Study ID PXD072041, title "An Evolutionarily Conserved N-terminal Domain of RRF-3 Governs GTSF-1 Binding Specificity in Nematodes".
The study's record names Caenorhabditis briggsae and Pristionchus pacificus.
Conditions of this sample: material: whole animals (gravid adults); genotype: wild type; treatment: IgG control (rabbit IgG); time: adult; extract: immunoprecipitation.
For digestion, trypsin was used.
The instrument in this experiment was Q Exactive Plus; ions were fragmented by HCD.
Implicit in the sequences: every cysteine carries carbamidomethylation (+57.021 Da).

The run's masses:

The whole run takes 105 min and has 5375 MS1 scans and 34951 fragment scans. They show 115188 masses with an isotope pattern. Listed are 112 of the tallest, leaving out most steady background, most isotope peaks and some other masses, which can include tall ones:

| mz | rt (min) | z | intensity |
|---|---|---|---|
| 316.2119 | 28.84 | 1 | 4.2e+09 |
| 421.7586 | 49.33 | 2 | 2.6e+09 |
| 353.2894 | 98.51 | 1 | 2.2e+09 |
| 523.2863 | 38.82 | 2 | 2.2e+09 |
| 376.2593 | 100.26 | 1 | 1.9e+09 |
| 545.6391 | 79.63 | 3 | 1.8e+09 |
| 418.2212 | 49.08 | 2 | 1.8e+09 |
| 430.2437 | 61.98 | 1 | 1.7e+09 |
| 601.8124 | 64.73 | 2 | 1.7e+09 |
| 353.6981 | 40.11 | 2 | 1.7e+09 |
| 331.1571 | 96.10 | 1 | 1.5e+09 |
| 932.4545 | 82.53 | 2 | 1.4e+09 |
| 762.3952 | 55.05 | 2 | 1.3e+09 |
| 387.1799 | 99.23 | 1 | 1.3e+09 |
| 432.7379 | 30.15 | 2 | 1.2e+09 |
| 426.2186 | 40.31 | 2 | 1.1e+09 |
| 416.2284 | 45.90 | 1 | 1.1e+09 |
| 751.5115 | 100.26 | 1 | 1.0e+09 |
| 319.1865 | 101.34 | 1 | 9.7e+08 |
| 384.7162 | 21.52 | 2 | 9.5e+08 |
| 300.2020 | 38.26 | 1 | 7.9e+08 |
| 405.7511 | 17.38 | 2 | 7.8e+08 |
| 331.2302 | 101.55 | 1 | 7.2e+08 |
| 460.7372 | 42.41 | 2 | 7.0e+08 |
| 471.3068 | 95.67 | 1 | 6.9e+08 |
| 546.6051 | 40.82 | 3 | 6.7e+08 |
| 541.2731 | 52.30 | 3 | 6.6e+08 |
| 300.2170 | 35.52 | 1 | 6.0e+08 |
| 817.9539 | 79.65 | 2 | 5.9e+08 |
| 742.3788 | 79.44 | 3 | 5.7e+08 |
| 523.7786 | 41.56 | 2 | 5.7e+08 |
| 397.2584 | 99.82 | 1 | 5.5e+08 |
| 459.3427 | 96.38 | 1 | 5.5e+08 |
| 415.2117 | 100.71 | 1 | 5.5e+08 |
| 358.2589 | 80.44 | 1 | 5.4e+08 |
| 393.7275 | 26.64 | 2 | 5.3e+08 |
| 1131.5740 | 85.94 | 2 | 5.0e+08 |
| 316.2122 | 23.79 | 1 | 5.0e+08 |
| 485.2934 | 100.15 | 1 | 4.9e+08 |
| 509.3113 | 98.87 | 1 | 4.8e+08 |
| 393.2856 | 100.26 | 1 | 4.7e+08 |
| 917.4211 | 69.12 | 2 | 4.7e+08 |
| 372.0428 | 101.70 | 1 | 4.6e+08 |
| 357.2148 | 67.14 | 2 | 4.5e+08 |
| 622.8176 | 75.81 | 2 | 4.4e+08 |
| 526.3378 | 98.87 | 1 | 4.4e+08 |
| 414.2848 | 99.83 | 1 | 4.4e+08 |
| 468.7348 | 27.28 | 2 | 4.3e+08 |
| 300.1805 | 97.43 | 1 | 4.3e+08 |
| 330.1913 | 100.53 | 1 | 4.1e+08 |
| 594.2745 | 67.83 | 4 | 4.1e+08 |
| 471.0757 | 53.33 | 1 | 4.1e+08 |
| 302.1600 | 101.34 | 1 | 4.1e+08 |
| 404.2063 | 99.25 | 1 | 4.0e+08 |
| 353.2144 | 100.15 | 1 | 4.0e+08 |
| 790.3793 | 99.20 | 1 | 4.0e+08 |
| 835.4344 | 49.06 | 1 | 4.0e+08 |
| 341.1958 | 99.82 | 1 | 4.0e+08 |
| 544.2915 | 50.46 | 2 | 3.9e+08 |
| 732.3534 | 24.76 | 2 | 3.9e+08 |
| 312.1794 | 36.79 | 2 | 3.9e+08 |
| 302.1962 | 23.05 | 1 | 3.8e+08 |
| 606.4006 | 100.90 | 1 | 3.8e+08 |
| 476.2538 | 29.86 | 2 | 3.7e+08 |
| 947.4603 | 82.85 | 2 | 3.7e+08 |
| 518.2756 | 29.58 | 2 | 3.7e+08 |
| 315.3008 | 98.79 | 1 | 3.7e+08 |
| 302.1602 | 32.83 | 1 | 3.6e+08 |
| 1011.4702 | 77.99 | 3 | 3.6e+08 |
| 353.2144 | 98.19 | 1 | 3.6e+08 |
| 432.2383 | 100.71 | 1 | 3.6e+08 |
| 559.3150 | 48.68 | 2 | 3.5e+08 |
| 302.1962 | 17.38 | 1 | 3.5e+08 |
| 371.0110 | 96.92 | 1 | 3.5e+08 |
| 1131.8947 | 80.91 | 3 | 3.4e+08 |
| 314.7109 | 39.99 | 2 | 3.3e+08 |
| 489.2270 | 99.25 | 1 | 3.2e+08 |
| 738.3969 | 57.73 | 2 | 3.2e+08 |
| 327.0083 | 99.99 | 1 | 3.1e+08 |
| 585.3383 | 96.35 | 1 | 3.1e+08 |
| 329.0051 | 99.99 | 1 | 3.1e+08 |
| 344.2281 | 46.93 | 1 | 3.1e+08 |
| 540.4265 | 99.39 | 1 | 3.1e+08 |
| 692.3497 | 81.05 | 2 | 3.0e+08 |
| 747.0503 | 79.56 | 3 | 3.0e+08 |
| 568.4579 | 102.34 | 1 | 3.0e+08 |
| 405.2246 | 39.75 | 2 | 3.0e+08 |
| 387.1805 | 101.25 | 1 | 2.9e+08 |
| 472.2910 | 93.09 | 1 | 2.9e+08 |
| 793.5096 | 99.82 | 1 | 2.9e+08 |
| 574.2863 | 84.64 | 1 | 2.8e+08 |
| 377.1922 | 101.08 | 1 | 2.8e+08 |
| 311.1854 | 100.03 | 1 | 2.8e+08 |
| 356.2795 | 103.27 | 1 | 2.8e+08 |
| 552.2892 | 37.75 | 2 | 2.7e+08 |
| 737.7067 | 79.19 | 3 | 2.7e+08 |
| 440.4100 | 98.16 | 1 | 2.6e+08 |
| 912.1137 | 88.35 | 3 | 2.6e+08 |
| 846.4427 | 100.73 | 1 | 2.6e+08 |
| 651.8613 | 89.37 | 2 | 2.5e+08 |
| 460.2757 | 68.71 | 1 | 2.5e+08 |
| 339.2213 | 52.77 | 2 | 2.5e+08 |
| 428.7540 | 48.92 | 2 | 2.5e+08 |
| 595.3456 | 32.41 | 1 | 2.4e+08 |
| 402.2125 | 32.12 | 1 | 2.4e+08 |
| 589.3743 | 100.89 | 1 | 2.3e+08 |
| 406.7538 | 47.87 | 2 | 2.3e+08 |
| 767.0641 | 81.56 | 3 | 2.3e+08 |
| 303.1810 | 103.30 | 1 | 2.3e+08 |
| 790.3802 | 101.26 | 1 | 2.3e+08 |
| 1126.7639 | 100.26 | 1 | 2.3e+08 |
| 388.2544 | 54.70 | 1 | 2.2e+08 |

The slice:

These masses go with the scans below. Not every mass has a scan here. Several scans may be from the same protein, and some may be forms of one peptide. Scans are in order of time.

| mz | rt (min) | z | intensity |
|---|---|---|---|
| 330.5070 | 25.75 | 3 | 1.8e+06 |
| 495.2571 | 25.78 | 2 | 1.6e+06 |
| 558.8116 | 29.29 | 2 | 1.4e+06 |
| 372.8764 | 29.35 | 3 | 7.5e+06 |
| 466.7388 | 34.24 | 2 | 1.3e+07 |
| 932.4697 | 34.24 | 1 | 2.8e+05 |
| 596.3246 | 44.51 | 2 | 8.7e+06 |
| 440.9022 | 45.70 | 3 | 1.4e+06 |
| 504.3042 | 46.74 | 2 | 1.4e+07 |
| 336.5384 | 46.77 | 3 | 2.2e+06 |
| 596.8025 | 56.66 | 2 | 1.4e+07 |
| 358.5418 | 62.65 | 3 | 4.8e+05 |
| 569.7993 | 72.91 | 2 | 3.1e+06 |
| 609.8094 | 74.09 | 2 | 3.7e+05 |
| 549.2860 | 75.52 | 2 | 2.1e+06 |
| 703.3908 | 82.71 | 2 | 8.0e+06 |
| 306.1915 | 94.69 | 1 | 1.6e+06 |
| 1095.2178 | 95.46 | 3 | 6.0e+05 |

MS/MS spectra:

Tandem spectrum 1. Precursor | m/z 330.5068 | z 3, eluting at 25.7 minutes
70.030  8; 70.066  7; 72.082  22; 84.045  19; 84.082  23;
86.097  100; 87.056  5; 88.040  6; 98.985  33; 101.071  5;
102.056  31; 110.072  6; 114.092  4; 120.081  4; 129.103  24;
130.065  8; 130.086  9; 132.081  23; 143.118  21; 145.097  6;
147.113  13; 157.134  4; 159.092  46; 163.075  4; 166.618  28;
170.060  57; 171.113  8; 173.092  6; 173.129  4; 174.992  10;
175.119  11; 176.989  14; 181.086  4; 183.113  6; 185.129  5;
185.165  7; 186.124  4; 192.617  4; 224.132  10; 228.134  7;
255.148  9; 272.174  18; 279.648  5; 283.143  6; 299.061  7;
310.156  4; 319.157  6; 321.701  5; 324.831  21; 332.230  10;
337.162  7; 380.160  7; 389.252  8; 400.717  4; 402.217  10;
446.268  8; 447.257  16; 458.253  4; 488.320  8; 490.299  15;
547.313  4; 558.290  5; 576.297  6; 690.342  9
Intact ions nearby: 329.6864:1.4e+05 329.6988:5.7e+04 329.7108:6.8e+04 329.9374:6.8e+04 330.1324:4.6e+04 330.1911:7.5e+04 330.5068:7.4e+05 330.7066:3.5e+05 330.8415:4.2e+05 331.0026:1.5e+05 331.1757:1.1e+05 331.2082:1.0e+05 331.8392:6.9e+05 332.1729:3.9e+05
Suggested sequence: WLNEN(+0.98)GKK
Match confidence: very strong
From: Adenosylhomocysteinase (WBGene00098918, A0A454Y0T2, Pristionchus pacificus)
Assigned peaks: 84.045: Imm-E-H2O, 84.082: Imm-K-NH3, 86.097: Imm-L/I, 87.056: Imm-N, 102.056: Imm-E, 129.103: y1-H2O, 130.086: y1-NH3, 147.113: y1, 159.092: Imm-W, 166.618: y3²⁺, 224.132: y4²⁺, 272.174: a2, 279.648: y5-H2O²⁺, 324.831: precursor-NH3³⁺, 332.230: y3, 337.162: y6-NH3²⁺, 402.217: y7²⁺, 447.257: y4, 558.290: y5-H2O, 576.297: y5, 690.342: y6

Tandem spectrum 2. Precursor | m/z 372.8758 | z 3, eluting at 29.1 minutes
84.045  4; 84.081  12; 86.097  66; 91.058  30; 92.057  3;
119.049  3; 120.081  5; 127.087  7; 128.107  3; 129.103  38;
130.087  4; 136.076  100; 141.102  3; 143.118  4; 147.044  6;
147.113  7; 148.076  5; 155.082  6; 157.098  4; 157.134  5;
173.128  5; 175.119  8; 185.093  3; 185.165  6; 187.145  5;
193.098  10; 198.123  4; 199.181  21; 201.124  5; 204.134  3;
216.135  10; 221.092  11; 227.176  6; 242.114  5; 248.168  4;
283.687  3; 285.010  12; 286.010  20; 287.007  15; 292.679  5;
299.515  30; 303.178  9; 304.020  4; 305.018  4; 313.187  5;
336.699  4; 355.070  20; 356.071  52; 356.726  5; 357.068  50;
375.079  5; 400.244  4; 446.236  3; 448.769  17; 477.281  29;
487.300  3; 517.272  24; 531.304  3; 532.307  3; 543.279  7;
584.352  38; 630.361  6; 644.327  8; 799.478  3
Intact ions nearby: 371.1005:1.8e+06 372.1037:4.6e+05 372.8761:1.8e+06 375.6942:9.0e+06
Suggested sequence: YGPSKPLAGAR
Match confidence: very strong
From: Adenosylhomocysteinase (WBGene00098918, A0A454Y0T2, Pristionchus pacificus)
Assigned peaks: 84.081: Imm-K-NH3, 86.097: Imm-L/I, 136.076: Imm-Y, 175.119: y1, 193.098: a2, 221.092: b2, 242.114: int. GPS, 292.679: y6²⁺, 299.515: y9³⁺, 303.178: y3, 313.187: int. PSK, 356.726: y7²⁺, 400.244: y8²⁺, 448.769: y9²⁺, 477.281: y10²⁺, 487.300: y5, 584.352: y6, 799.478: y8

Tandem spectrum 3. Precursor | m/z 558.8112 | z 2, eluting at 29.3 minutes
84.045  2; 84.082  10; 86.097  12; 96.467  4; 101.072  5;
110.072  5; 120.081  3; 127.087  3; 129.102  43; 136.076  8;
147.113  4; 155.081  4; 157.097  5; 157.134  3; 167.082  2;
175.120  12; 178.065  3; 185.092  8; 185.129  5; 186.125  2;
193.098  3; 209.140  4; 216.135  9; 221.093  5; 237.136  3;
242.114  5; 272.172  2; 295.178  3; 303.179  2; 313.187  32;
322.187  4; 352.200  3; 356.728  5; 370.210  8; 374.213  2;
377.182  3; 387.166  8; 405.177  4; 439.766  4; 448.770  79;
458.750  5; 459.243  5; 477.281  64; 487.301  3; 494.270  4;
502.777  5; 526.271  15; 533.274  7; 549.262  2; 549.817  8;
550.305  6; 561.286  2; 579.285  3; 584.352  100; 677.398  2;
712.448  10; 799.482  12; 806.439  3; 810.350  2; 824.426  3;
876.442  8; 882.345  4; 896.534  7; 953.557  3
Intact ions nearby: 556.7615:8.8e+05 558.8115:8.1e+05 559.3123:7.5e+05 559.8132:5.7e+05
Same neutral mass as scan 2, at another charge and at about the same time. Shared peaks include scan 2's y1, y3, y5, y6, y7²⁺, y8, y9²⁺ and y10²⁺.
Suggested sequence: YGPSKPLAGAR
Match confidence: very strong
From: Adenosylhomocysteinase (WBGene00098918, A0A454Y0T2, Pristionchus pacificus)
Assigned peaks: 84.082: Imm-K-NH3, 86.097: Imm-L/I, 127.087: int. GP-CO, 136.076: Imm-Y, 155.081: int. GP, 157.097: int. PS-CO, 157.134: int. LA-CO, 167.082: int. PS-H2O, 175.120: y1, 185.092: int. PS, 185.129: int. LA, 193.098: a2, 216.135: int. SK, 221.093: b2, 242.114: int. GPS, 295.178: int. PSK-H2O, 303.179: y3, 313.187: int. PSK, 356.728: y7²⁺, 370.210: int. GPSK, 374.213: y4, 377.182: a4, 387.166: b4-H2O, 405.177: b4, 439.766: y9-H2O²⁺, 448.770: y9²⁺, 477.281: y10²⁺, 487.301: y5, 533.274: b5, 550.305: precursor-NH3²⁺, 584.352: y6, 712.448: y7, 799.482: y8, 896.534: y9, 953.557: y10

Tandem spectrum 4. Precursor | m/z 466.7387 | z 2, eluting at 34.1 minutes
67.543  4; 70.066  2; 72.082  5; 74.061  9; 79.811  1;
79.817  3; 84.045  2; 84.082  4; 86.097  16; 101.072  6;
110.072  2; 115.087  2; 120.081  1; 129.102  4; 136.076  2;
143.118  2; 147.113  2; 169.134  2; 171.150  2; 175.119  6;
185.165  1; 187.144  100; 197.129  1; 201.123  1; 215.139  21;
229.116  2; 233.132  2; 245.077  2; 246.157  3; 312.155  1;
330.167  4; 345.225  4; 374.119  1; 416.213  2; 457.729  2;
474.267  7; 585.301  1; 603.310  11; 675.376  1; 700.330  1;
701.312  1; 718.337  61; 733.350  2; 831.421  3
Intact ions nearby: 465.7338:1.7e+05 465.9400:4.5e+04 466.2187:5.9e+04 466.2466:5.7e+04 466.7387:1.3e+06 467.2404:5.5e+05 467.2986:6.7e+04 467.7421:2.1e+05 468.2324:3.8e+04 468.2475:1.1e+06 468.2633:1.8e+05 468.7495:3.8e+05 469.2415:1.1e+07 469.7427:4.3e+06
Suggested sequence: TLDEEVAR
Match confidence: very strong
From: Adenosylhomocysteinase (WBGene00098918, A0A454Y0T2, Pristionchus pacificus)
Assigned peaks: 72.082: Imm-V, 74.061: a1, 84.045: Imm-E-H2O, 86.097: Imm-L/I, 175.119: y1, 187.144: a2, 197.129: b2-H2O, 201.123: int. LD-CO, 215.139: b2, 229.116: int. LD, 245.077: int. DE, 246.157: y2, 312.155: b3-H2O, 330.167: b3, 345.225: y3, 374.119: int. DEE, 416.213: y7²⁺, 457.729: precursor-H2O²⁺, 474.267: y4, 585.301: y5-H2O, 603.310: y5, 700.330: y6-H2O, 701.312: y6-NH3, 718.337: y6, 831.421: y7

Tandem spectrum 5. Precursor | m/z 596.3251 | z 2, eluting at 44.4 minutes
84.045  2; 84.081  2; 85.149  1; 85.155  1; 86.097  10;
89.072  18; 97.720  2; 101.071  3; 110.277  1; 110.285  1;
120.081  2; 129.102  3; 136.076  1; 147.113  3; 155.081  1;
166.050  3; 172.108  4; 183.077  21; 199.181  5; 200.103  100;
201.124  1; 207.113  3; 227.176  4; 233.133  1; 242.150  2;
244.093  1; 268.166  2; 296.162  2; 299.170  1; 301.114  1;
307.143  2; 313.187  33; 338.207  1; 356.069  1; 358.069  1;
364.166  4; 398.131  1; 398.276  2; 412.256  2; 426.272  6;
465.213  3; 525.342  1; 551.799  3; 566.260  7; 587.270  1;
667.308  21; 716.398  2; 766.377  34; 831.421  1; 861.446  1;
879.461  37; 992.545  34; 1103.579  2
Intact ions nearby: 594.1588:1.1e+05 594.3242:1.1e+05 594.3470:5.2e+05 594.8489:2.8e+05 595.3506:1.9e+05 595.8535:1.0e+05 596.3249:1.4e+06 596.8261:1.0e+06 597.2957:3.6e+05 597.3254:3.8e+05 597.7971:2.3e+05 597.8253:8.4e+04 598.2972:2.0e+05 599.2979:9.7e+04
Suggested sequence: AQIIVTTTGCK
Match confidence: very strong
From: Adenosylhomocysteinase (WBGene00098918, A0A454Y0T2, Pristionchus pacificus)
Assigned peaks: 84.045: Imm-Q-NH3, 84.081: Imm-K-NH3, 86.097: Imm-L/I, 101.071: Imm-Q, 129.102: y1-H2O, 147.113: y1, 172.108: a2, 183.077: b2-NH3, 199.181: int. II-CO, 200.103: b2, 201.124: int. VT, 227.176: int. II, 242.150: int. QI, 296.162: b3-NH3, 307.143: y2, 313.187: b3, 364.166: y3, 398.276: a4, 426.272: b4, 465.213: y4, 525.342: b5, 551.799: y10-H2O²⁺, 566.260: y5, 667.308: y6, 766.377: y7, 861.446: y8-H2O, 879.461: y8, 992.545: y9, 1103.579: y10-NH3

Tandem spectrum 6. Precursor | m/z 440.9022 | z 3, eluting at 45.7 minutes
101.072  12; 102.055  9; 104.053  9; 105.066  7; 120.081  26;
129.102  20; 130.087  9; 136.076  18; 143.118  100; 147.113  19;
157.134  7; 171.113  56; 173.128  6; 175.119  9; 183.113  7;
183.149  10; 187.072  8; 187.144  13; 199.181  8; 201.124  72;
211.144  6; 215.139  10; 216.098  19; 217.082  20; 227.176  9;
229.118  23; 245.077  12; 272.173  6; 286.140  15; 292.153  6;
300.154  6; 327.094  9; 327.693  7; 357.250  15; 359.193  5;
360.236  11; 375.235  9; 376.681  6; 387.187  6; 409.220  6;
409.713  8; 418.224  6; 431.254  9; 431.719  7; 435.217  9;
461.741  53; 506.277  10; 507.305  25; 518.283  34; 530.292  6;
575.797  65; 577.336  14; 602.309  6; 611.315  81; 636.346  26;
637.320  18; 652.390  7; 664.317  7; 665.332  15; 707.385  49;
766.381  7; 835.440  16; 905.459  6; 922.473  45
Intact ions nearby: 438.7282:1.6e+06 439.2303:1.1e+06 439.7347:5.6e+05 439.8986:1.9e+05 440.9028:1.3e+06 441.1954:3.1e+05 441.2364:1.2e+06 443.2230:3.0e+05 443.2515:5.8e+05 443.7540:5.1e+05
Suggested sequence: VADISQAEFGRK
Match confidence: very strong
From: Adenosylhomocysteinase (WBGene00098918, A0A454Y0T2, Pristionchus pacificus)
Assigned peaks: 101.072: Imm-Q, 102.055: Imm-E, 120.081: Imm-F, 129.102: y1-H2O, 130.087: y1-NH3, 143.118: a2, 147.113: y1, 171.113: b2, 173.128: int. IS-CO, 183.113: int. IS-H2O, 187.072: int. AD, 201.124: int. IS, 216.098: int. SQ, 229.118: int. DI, 286.140: b3, 300.154: int. ADI, 360.236: y3, 387.187: int. ADIS, 409.220: y7-H2O²⁺, 409.713: y7-NH3²⁺, 418.224: y7²⁺, 461.741: y8²⁺, 507.305: y4, 518.283: y9²⁺, 575.797: y10²⁺, 602.309: y11-H2O²⁺, 611.315: y11²⁺, 636.346: y5, 707.385: y6, 835.440: y7, 922.473: y8

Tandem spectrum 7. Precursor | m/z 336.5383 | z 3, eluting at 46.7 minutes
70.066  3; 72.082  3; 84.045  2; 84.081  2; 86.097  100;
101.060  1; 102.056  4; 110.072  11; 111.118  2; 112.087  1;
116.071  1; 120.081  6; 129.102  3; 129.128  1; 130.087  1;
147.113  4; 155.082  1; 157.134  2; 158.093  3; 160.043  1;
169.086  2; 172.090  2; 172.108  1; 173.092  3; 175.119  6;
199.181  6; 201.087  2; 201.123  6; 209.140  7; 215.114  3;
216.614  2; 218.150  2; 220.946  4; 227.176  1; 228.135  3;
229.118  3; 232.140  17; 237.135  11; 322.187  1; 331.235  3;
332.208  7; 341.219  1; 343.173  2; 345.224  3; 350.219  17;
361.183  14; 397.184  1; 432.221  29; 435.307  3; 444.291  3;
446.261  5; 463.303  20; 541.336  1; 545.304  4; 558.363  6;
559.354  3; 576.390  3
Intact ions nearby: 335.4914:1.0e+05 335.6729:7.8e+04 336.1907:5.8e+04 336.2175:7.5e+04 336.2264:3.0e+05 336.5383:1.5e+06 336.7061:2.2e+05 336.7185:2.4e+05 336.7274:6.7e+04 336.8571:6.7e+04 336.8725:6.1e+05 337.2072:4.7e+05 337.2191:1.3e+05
Suggested sequence: HVILLAEGR
Match confidence: very strong
From: Adenosylhomocysteinase (WBGene00098918, A0A454Y0T2, Pristionchus pacificus)
Assigned peaks: 72.082: Imm-V, 84.045: Imm-E-H2O, 86.097: Imm-L/I, 102.056: Imm-E, 110.072: Imm-H, 112.087: Imm-R-NH3, 158.093: y1-NH3, 172.090: y3-H2O²⁺, 173.092: int. AE-CO, 175.119: y1, 199.181: int. IL-CO, 201.087: int. AE, 209.140: a2, 215.114: y2-NH3, 216.614: y4²⁺, 227.176: int. IL, 232.140: y2, 237.135: b2, 332.208: b3-H2O, 343.173: y3-H2O, 350.219: b3, 361.183: y3, 432.221: y4, 435.307: a4, 463.303: b4, 545.304: y5, 576.390: b5

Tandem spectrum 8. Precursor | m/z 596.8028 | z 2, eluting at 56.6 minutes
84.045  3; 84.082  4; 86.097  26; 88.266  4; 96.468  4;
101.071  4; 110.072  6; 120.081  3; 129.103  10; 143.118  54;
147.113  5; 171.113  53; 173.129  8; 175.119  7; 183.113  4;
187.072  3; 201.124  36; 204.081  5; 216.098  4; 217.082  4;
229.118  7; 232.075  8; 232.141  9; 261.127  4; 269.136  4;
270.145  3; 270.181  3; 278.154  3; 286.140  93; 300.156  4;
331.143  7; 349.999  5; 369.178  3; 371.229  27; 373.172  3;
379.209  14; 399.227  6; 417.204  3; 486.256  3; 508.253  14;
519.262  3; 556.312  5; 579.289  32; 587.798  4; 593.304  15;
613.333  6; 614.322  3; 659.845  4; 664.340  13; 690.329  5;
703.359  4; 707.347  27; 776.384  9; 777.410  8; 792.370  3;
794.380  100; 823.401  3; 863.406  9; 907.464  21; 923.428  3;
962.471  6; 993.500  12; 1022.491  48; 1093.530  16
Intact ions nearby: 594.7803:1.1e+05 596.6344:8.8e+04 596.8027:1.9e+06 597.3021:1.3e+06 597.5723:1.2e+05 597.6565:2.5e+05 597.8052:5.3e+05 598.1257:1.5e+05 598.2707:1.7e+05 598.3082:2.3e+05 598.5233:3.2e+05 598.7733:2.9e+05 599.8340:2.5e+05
Compared with scan 6, this peptide measures about 128.09 Da lighter. Recurring here: that scan's b2 and b3. Moved by the same mass: that scan's y3 to 232.141 (y2 here), y4 to 379.209 (y3 here), y5 to 508.253 (y4 here), y6 to 579.289 (y5 here), y7 to 707.347 (y6 here).
Suggested sequence: VADISQAEFGR
Match confidence: very strong
From: Adenosylhomocysteinase (WBGene00098918, A0A454Y0T2, Pristionchus pacificus)
Assigned peaks: 84.045: Imm-E-H2O, 86.097: Imm-L/I, 101.071: Imm-Q, 120.081: Imm-F, 143.118: a2, 171.113: b2, 173.129: int. IS-CO, 175.119: y1, 183.113: int. IS-H2O, 187.072: int. AD, 201.124: int. IS, 216.098: int. SQ, 229.118: int. DI, 232.141: y2, 286.140: b3, 300.156: int. ADI, 371.229: a4, 379.209: y3, 399.227: b4, 486.256: b5, 508.253: y4, 579.289: y5, 587.798: precursor-H2O²⁺, 707.347: y6, 794.380: y7, 907.464: y8, 1022.491: y9, 1093.530: y10

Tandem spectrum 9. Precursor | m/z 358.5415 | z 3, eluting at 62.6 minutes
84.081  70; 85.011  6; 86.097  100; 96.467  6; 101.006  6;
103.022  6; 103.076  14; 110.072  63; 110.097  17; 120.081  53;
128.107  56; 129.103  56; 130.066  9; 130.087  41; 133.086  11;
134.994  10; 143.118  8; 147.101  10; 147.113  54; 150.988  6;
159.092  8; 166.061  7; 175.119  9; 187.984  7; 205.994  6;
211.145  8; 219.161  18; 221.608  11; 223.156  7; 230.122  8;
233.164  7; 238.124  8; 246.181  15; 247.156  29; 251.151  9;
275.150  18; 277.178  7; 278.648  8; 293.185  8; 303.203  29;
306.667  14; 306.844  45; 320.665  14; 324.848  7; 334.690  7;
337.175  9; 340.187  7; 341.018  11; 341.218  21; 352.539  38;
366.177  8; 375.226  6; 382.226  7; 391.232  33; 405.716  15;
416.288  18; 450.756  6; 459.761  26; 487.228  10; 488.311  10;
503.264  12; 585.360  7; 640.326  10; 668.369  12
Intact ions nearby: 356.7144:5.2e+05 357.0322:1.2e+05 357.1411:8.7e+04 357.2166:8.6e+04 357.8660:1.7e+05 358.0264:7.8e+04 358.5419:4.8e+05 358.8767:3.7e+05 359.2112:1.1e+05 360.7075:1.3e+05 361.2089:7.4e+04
Suggested sequence: (+42.01)-LHLDHLGVK
Match confidence: strong
From: Adenosylhomocysteinase (WBGene00098918, A0A454Y0T2, Pristionchus pacificus)
Assigned peaks: 84.081: Imm-K-NH3, 86.097: Imm-L/I, 110.072: Imm-H, 128.107: a1, 129.103: y1-H2O, 130.087: y1-NH3, 147.113: y1, 223.156: int. HL-CO, 246.181: y2, 251.151: int. HL, 275.150: b2-H2O, 277.178: y5²⁺, 303.203: y3, 306.844: y8³⁺, 320.665: b5-H2O²⁺, 334.690: y6²⁺, 352.539: precursor-H2O³⁺, 366.177: int. HLD, 382.226: y7-H2O²⁺, 391.232: y7²⁺, 405.716: b7-H2O²⁺, 416.288: y4, 450.756: y8-H2O²⁺, 459.761: y8²⁺, 503.264: b4-H2O, 640.326: b5-H2O, 668.369: y6

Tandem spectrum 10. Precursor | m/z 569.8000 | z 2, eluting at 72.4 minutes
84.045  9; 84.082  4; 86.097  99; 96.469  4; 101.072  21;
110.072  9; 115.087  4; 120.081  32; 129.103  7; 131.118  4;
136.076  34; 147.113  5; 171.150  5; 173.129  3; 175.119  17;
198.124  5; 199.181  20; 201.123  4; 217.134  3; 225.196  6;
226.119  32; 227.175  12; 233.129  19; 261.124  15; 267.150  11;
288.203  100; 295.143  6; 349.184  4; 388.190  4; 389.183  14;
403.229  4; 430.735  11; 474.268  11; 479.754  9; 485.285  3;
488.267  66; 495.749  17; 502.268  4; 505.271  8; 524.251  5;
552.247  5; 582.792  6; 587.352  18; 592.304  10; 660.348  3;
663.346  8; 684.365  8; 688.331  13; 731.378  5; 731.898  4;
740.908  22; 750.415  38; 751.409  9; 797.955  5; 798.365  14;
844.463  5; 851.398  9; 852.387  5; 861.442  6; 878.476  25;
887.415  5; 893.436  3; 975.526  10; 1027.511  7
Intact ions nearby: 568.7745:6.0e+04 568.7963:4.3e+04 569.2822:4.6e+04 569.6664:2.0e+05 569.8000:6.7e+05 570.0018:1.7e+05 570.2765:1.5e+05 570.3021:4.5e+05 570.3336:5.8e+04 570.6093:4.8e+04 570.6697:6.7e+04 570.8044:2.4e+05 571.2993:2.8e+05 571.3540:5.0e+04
Suggested sequence: YPQYLADIR
Match confidence: very strong
From: Adenosylhomocysteinase (WBGene00098918, A0A454Y0T2, Pristionchus pacificus)
Assigned peaks: 84.045: Imm-Q-NH3, 86.097: Imm-L/I, 101.072: Imm-Q, 136.076: Imm-Y, 175.119: y1, 198.124: int. PQ-CO, 226.119: int. PQ, 233.129: a2, 261.124: b2, 288.203: y2, 389.183: b3, 403.229: y3, 430.735: y7-H2O²⁺, 474.268: y4, 479.754: y8-NH3²⁺, 488.267: y8²⁺, 502.268: int. PQYL, 524.251: a4, 552.247: b4, 587.352: y5, 688.331: int. PQYLAD, 750.415: y6, 851.398: b7, 861.442: y7-NH3, 878.476: y7, 975.526: y8

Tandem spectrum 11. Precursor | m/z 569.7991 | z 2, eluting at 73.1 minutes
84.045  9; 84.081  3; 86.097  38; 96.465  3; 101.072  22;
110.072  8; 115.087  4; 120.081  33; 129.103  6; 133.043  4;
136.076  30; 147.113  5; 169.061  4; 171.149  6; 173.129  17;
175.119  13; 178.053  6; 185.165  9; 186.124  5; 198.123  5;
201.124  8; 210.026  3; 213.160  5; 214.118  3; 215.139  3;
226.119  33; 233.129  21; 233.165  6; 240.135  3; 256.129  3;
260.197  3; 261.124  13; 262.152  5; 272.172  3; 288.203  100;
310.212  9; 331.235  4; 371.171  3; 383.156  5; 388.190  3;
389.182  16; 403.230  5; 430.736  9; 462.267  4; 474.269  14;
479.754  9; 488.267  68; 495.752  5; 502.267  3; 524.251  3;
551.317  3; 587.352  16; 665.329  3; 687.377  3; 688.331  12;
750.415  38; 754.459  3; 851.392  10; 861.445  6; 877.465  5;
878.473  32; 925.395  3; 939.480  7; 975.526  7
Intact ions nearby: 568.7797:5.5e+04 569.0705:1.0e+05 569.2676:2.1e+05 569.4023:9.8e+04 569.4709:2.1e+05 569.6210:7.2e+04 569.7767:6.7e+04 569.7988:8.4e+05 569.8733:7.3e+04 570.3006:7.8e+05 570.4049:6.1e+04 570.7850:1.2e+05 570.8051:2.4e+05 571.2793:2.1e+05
The same precursor as scan 10. Recurring here: that scan's y2, y3, y4, y5, y6, y7, y8 and y8²⁺.
Suggested sequence: YPQYLADIR
Match confidence: very strong
From: Adenosylhomocysteinase (WBGene00098918, A0A454Y0T2, Pristionchus pacificus)
Assigned peaks: 84.045: Imm-Q-NH3, 86.097: Imm-L/I, 101.072: Imm-Q, 136.076: Imm-Y, 175.119: y1, 198.123: int. PQ-CO, 226.119: int. PQ, 233.129: a2, 261.124: b2, 288.203: y2, 371.171: b3-H2O, 389.182: b3, 403.230: y3, 430.736: y7-H2O²⁺, 474.269: y4, 479.754: y8-NH3²⁺, 488.267: y8²⁺, 502.267: int. PQYL, 587.352: y5, 665.329: b5, 688.331: int. PQYLAD, 750.415: y6, 851.392: b7, 861.445: y7-NH3, 878.473: y7, 975.526: y8

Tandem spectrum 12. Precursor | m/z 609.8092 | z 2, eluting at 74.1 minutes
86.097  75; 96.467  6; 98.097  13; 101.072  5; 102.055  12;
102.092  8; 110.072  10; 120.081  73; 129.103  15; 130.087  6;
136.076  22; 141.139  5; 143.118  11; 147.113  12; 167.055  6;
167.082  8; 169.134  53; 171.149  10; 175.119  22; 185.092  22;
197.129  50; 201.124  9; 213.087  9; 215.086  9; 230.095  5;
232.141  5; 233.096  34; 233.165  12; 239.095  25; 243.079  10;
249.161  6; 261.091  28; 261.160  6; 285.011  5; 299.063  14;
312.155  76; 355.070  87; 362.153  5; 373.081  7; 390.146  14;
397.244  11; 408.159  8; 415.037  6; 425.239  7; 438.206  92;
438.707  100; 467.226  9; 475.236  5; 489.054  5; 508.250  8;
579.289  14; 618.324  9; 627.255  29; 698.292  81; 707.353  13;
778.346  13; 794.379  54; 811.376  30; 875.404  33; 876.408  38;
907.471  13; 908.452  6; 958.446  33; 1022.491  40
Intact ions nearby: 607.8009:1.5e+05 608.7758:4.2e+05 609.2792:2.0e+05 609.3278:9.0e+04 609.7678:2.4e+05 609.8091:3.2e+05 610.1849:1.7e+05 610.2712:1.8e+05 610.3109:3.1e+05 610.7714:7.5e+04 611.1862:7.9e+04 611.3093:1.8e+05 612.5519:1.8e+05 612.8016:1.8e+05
Against scan 8, the neutral mass is about 26.01 Da heavier. Recurring here: scan 8's y1, y2, y4, y5, y6, y7, y8 and y9. Moved by the same mass: scan 8's b2 to 197.129, b3 to 312.155, b4 to 425.239.
Suggested sequence: (+26.02)-VADISQAEFGR
Match confidence: moderate
From: Adenosylhomocysteinase (WBGene00098918, A0A454Y0T2, Pristionchus pacificus), if the peptide is right
Assigned peaks: 86.097: Imm-L/I, 98.097: a1, 101.072: Imm-Q, 102.055: Imm-E, 120.081: Imm-F, 169.134: a2, 175.119: y1, 197.129: b2, 232.141: y2, 312.155: b3, 397.244: a4, 425.239: b4, 508.250: y4, 579.289: y5, 707.353: y6, 794.379: y7, 907.471: y8, 1022.491: y9

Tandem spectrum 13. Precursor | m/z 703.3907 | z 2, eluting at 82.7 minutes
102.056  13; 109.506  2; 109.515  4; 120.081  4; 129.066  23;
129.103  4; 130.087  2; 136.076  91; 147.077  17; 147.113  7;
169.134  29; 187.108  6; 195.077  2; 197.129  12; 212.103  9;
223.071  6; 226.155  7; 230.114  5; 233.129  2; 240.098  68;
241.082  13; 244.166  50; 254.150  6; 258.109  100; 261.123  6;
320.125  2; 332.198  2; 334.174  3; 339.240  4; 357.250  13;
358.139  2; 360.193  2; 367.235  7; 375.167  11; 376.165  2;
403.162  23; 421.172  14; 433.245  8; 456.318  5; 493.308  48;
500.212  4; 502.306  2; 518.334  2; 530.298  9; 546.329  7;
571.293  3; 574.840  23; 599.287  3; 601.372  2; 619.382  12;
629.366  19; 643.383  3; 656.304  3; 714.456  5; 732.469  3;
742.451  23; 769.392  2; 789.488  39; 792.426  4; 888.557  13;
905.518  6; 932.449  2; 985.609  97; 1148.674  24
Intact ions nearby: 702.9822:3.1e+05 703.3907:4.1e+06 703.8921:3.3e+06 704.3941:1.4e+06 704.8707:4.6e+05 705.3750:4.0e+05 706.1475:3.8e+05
Suggested sequence: EQYPVGLYVLPK
Match confidence: very strong
From: Adenosylhomocysteinase (WBGene00098918, A0A454Y0T2, Pristionchus pacificus)
Assigned peaks: 102.056: a1, 129.103: y1-H2O, 130.087: y1-NH3, 136.076: Imm-Y, 147.113: y1, 169.134: int. PV-CO, 197.129: int. PV, 226.155: y2-H2O, 230.114: a2, 233.129: int. YP-CO, 240.098: b2-H2O, 241.082: b2-NH3, 244.166: y2, 254.150: int. PVG, 258.109: b2, 261.123: int. YP, 334.174: int. GLY, 339.240: y3-H2O, 357.250: y3, 360.193: int. YPV, 367.235: int. PVGL, 403.162: b3-H2O, 421.172: b3, 433.245: int. VGLY, 456.318: y4, 493.308: y9²⁺, 500.212: b4-H2O, 530.298: int. PVGLY, 574.840: y10²⁺, 599.287: b5-H2O, 619.382: y5, 629.366: int. PVGLYV, 656.304: b6-H2O, 732.469: y6, 769.392: b7-H2O, 789.488: y7, 888.557: y8, 932.449: b8-H2O, 985.609: y9, 1148.674: y10

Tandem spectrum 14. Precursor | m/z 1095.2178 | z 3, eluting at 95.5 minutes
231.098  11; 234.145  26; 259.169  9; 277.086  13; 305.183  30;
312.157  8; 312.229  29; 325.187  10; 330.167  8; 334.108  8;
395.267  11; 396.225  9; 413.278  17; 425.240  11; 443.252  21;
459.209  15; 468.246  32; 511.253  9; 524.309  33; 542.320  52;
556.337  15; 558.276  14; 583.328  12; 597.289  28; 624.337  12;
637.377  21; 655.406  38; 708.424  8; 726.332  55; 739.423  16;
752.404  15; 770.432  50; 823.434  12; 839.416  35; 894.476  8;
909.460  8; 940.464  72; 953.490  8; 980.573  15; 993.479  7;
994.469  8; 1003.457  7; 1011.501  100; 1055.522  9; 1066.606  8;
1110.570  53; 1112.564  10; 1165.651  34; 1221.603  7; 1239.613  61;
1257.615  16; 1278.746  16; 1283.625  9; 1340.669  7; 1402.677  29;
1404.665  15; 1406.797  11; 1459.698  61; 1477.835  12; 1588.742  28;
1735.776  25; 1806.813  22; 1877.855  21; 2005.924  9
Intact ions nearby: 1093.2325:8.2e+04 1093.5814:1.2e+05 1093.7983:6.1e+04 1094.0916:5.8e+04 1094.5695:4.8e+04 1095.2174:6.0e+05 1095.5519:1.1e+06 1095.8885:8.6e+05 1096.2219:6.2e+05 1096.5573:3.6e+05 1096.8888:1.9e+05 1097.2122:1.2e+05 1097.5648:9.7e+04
Suggested sequence: VIVTEIDPINALQAAM(+15.99)EGYEVATLEEYASK
Match confidence: very strong
From: Adenosylhomocysteinase (WBGene00098918, A0A454Y0T2, Pristionchus pacificus)
Assigned peaks: 231.098: int. TE, 234.145: y2, 277.086: int. M(+15.99)E, 305.183: y3, 312.157: int. VTE-H2O, 312.229: b3, 325.187: int. PIN, 330.167: int. VTE, 334.108: int. M(+15.99)EG, 395.267: b4-H2O, 396.225: int. PINA, 413.278: b4, 443.252: int. IVTE, 459.209: int. TEID, 468.246: y4, 524.309: b5-H2O, 542.320: b5, 597.289: y5, 655.406: b6, 726.332: y6, 770.432: b7, 839.416: y7, 940.464: y8, 980.573: b9, 994.469: y9-NH3, 1003.457: y18²⁺, 1011.501: y9, 1110.570: y10, 1165.651: b11, 1221.603: y11-H2O, 1239.613: y11, 1257.615: y23²⁺, 1402.677: y12, 1406.797: b13, 1459.698: y13, 1477.835: b14, 1588.742: y14, 1735.776: y15, 1806.813: y16, 1877.855: y17, 2005.924: y18

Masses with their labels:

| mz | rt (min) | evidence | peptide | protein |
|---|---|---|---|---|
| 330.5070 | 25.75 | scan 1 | WLNEN(+0.98)GKK | Adenosylhomocysteinase (A0A454Y0T2) |
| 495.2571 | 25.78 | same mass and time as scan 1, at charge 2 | WLNEN(+0.98)GKK | Adenosylhomocysteinase (A0A454Y0T2) |
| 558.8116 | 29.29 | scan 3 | YGPSKPLAGAR | Adenosylhomocysteinase (A0A454Y0T2) |
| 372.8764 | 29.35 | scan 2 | YGPSKPLAGAR | Adenosylhomocysteinase (A0A454Y0T2) |
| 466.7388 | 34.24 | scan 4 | TLDEEVAR | Adenosylhomocysteinase (A0A454Y0T2) |
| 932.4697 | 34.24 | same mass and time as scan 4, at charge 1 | TLDEEVAR | Adenosylhomocysteinase (A0A454Y0T2) |
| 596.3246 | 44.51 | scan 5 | AQIIVTTTGCK | Adenosylhomocysteinase (A0A454Y0T2) |
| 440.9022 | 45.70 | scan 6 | VADISQAEFGRK | Adenosylhomocysteinase (A0A454Y0T2) |
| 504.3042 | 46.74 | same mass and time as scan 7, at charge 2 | HVILLAEGR | Adenosylhomocysteinase (A0A454Y0T2) |
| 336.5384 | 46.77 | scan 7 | HVILLAEGR | Adenosylhomocysteinase (A0A454Y0T2) |
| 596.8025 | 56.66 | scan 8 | VADISQAEFGR | Adenosylhomocysteinase (A0A454Y0T2) |
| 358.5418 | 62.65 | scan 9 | (+42.01)-LHLDHLGVK | Adenosylhomocysteinase (A0A454Y0T2) |
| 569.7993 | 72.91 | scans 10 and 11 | YPQYLADIR | Adenosylhomocysteinase (A0A454Y0T2) |
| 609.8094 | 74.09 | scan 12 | (+26.02)-VADISQAEFGR (uncertain) | Adenosylhomocysteinase (A0A454Y0T2), if the peptide is right |
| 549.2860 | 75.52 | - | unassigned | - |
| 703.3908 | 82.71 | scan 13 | EQYPVGLYVLPK | Adenosylhomocysteinase (A0A454Y0T2) |
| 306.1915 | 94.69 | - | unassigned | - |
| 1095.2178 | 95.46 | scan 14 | VIVTEIDPINALQAAM(+15.99)EGYEVATLEEYASK | Adenosylhomocysteinase (A0A454Y0T2) |

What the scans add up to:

- Scans 1, 2, 3, 4, 5, 6, 7, 8, 9, 10, 11, 13 and 14: 11 peptides of Adenosylhomocysteinase (WBGene00098918, A0A454Y0T2, Pristionchus pacificus). These scans cover residues 8-19, 38-48, 143-151, 239-279, 310-317, 334-342 and 379-407 of its 434 residues. Scan 12 may belong here too.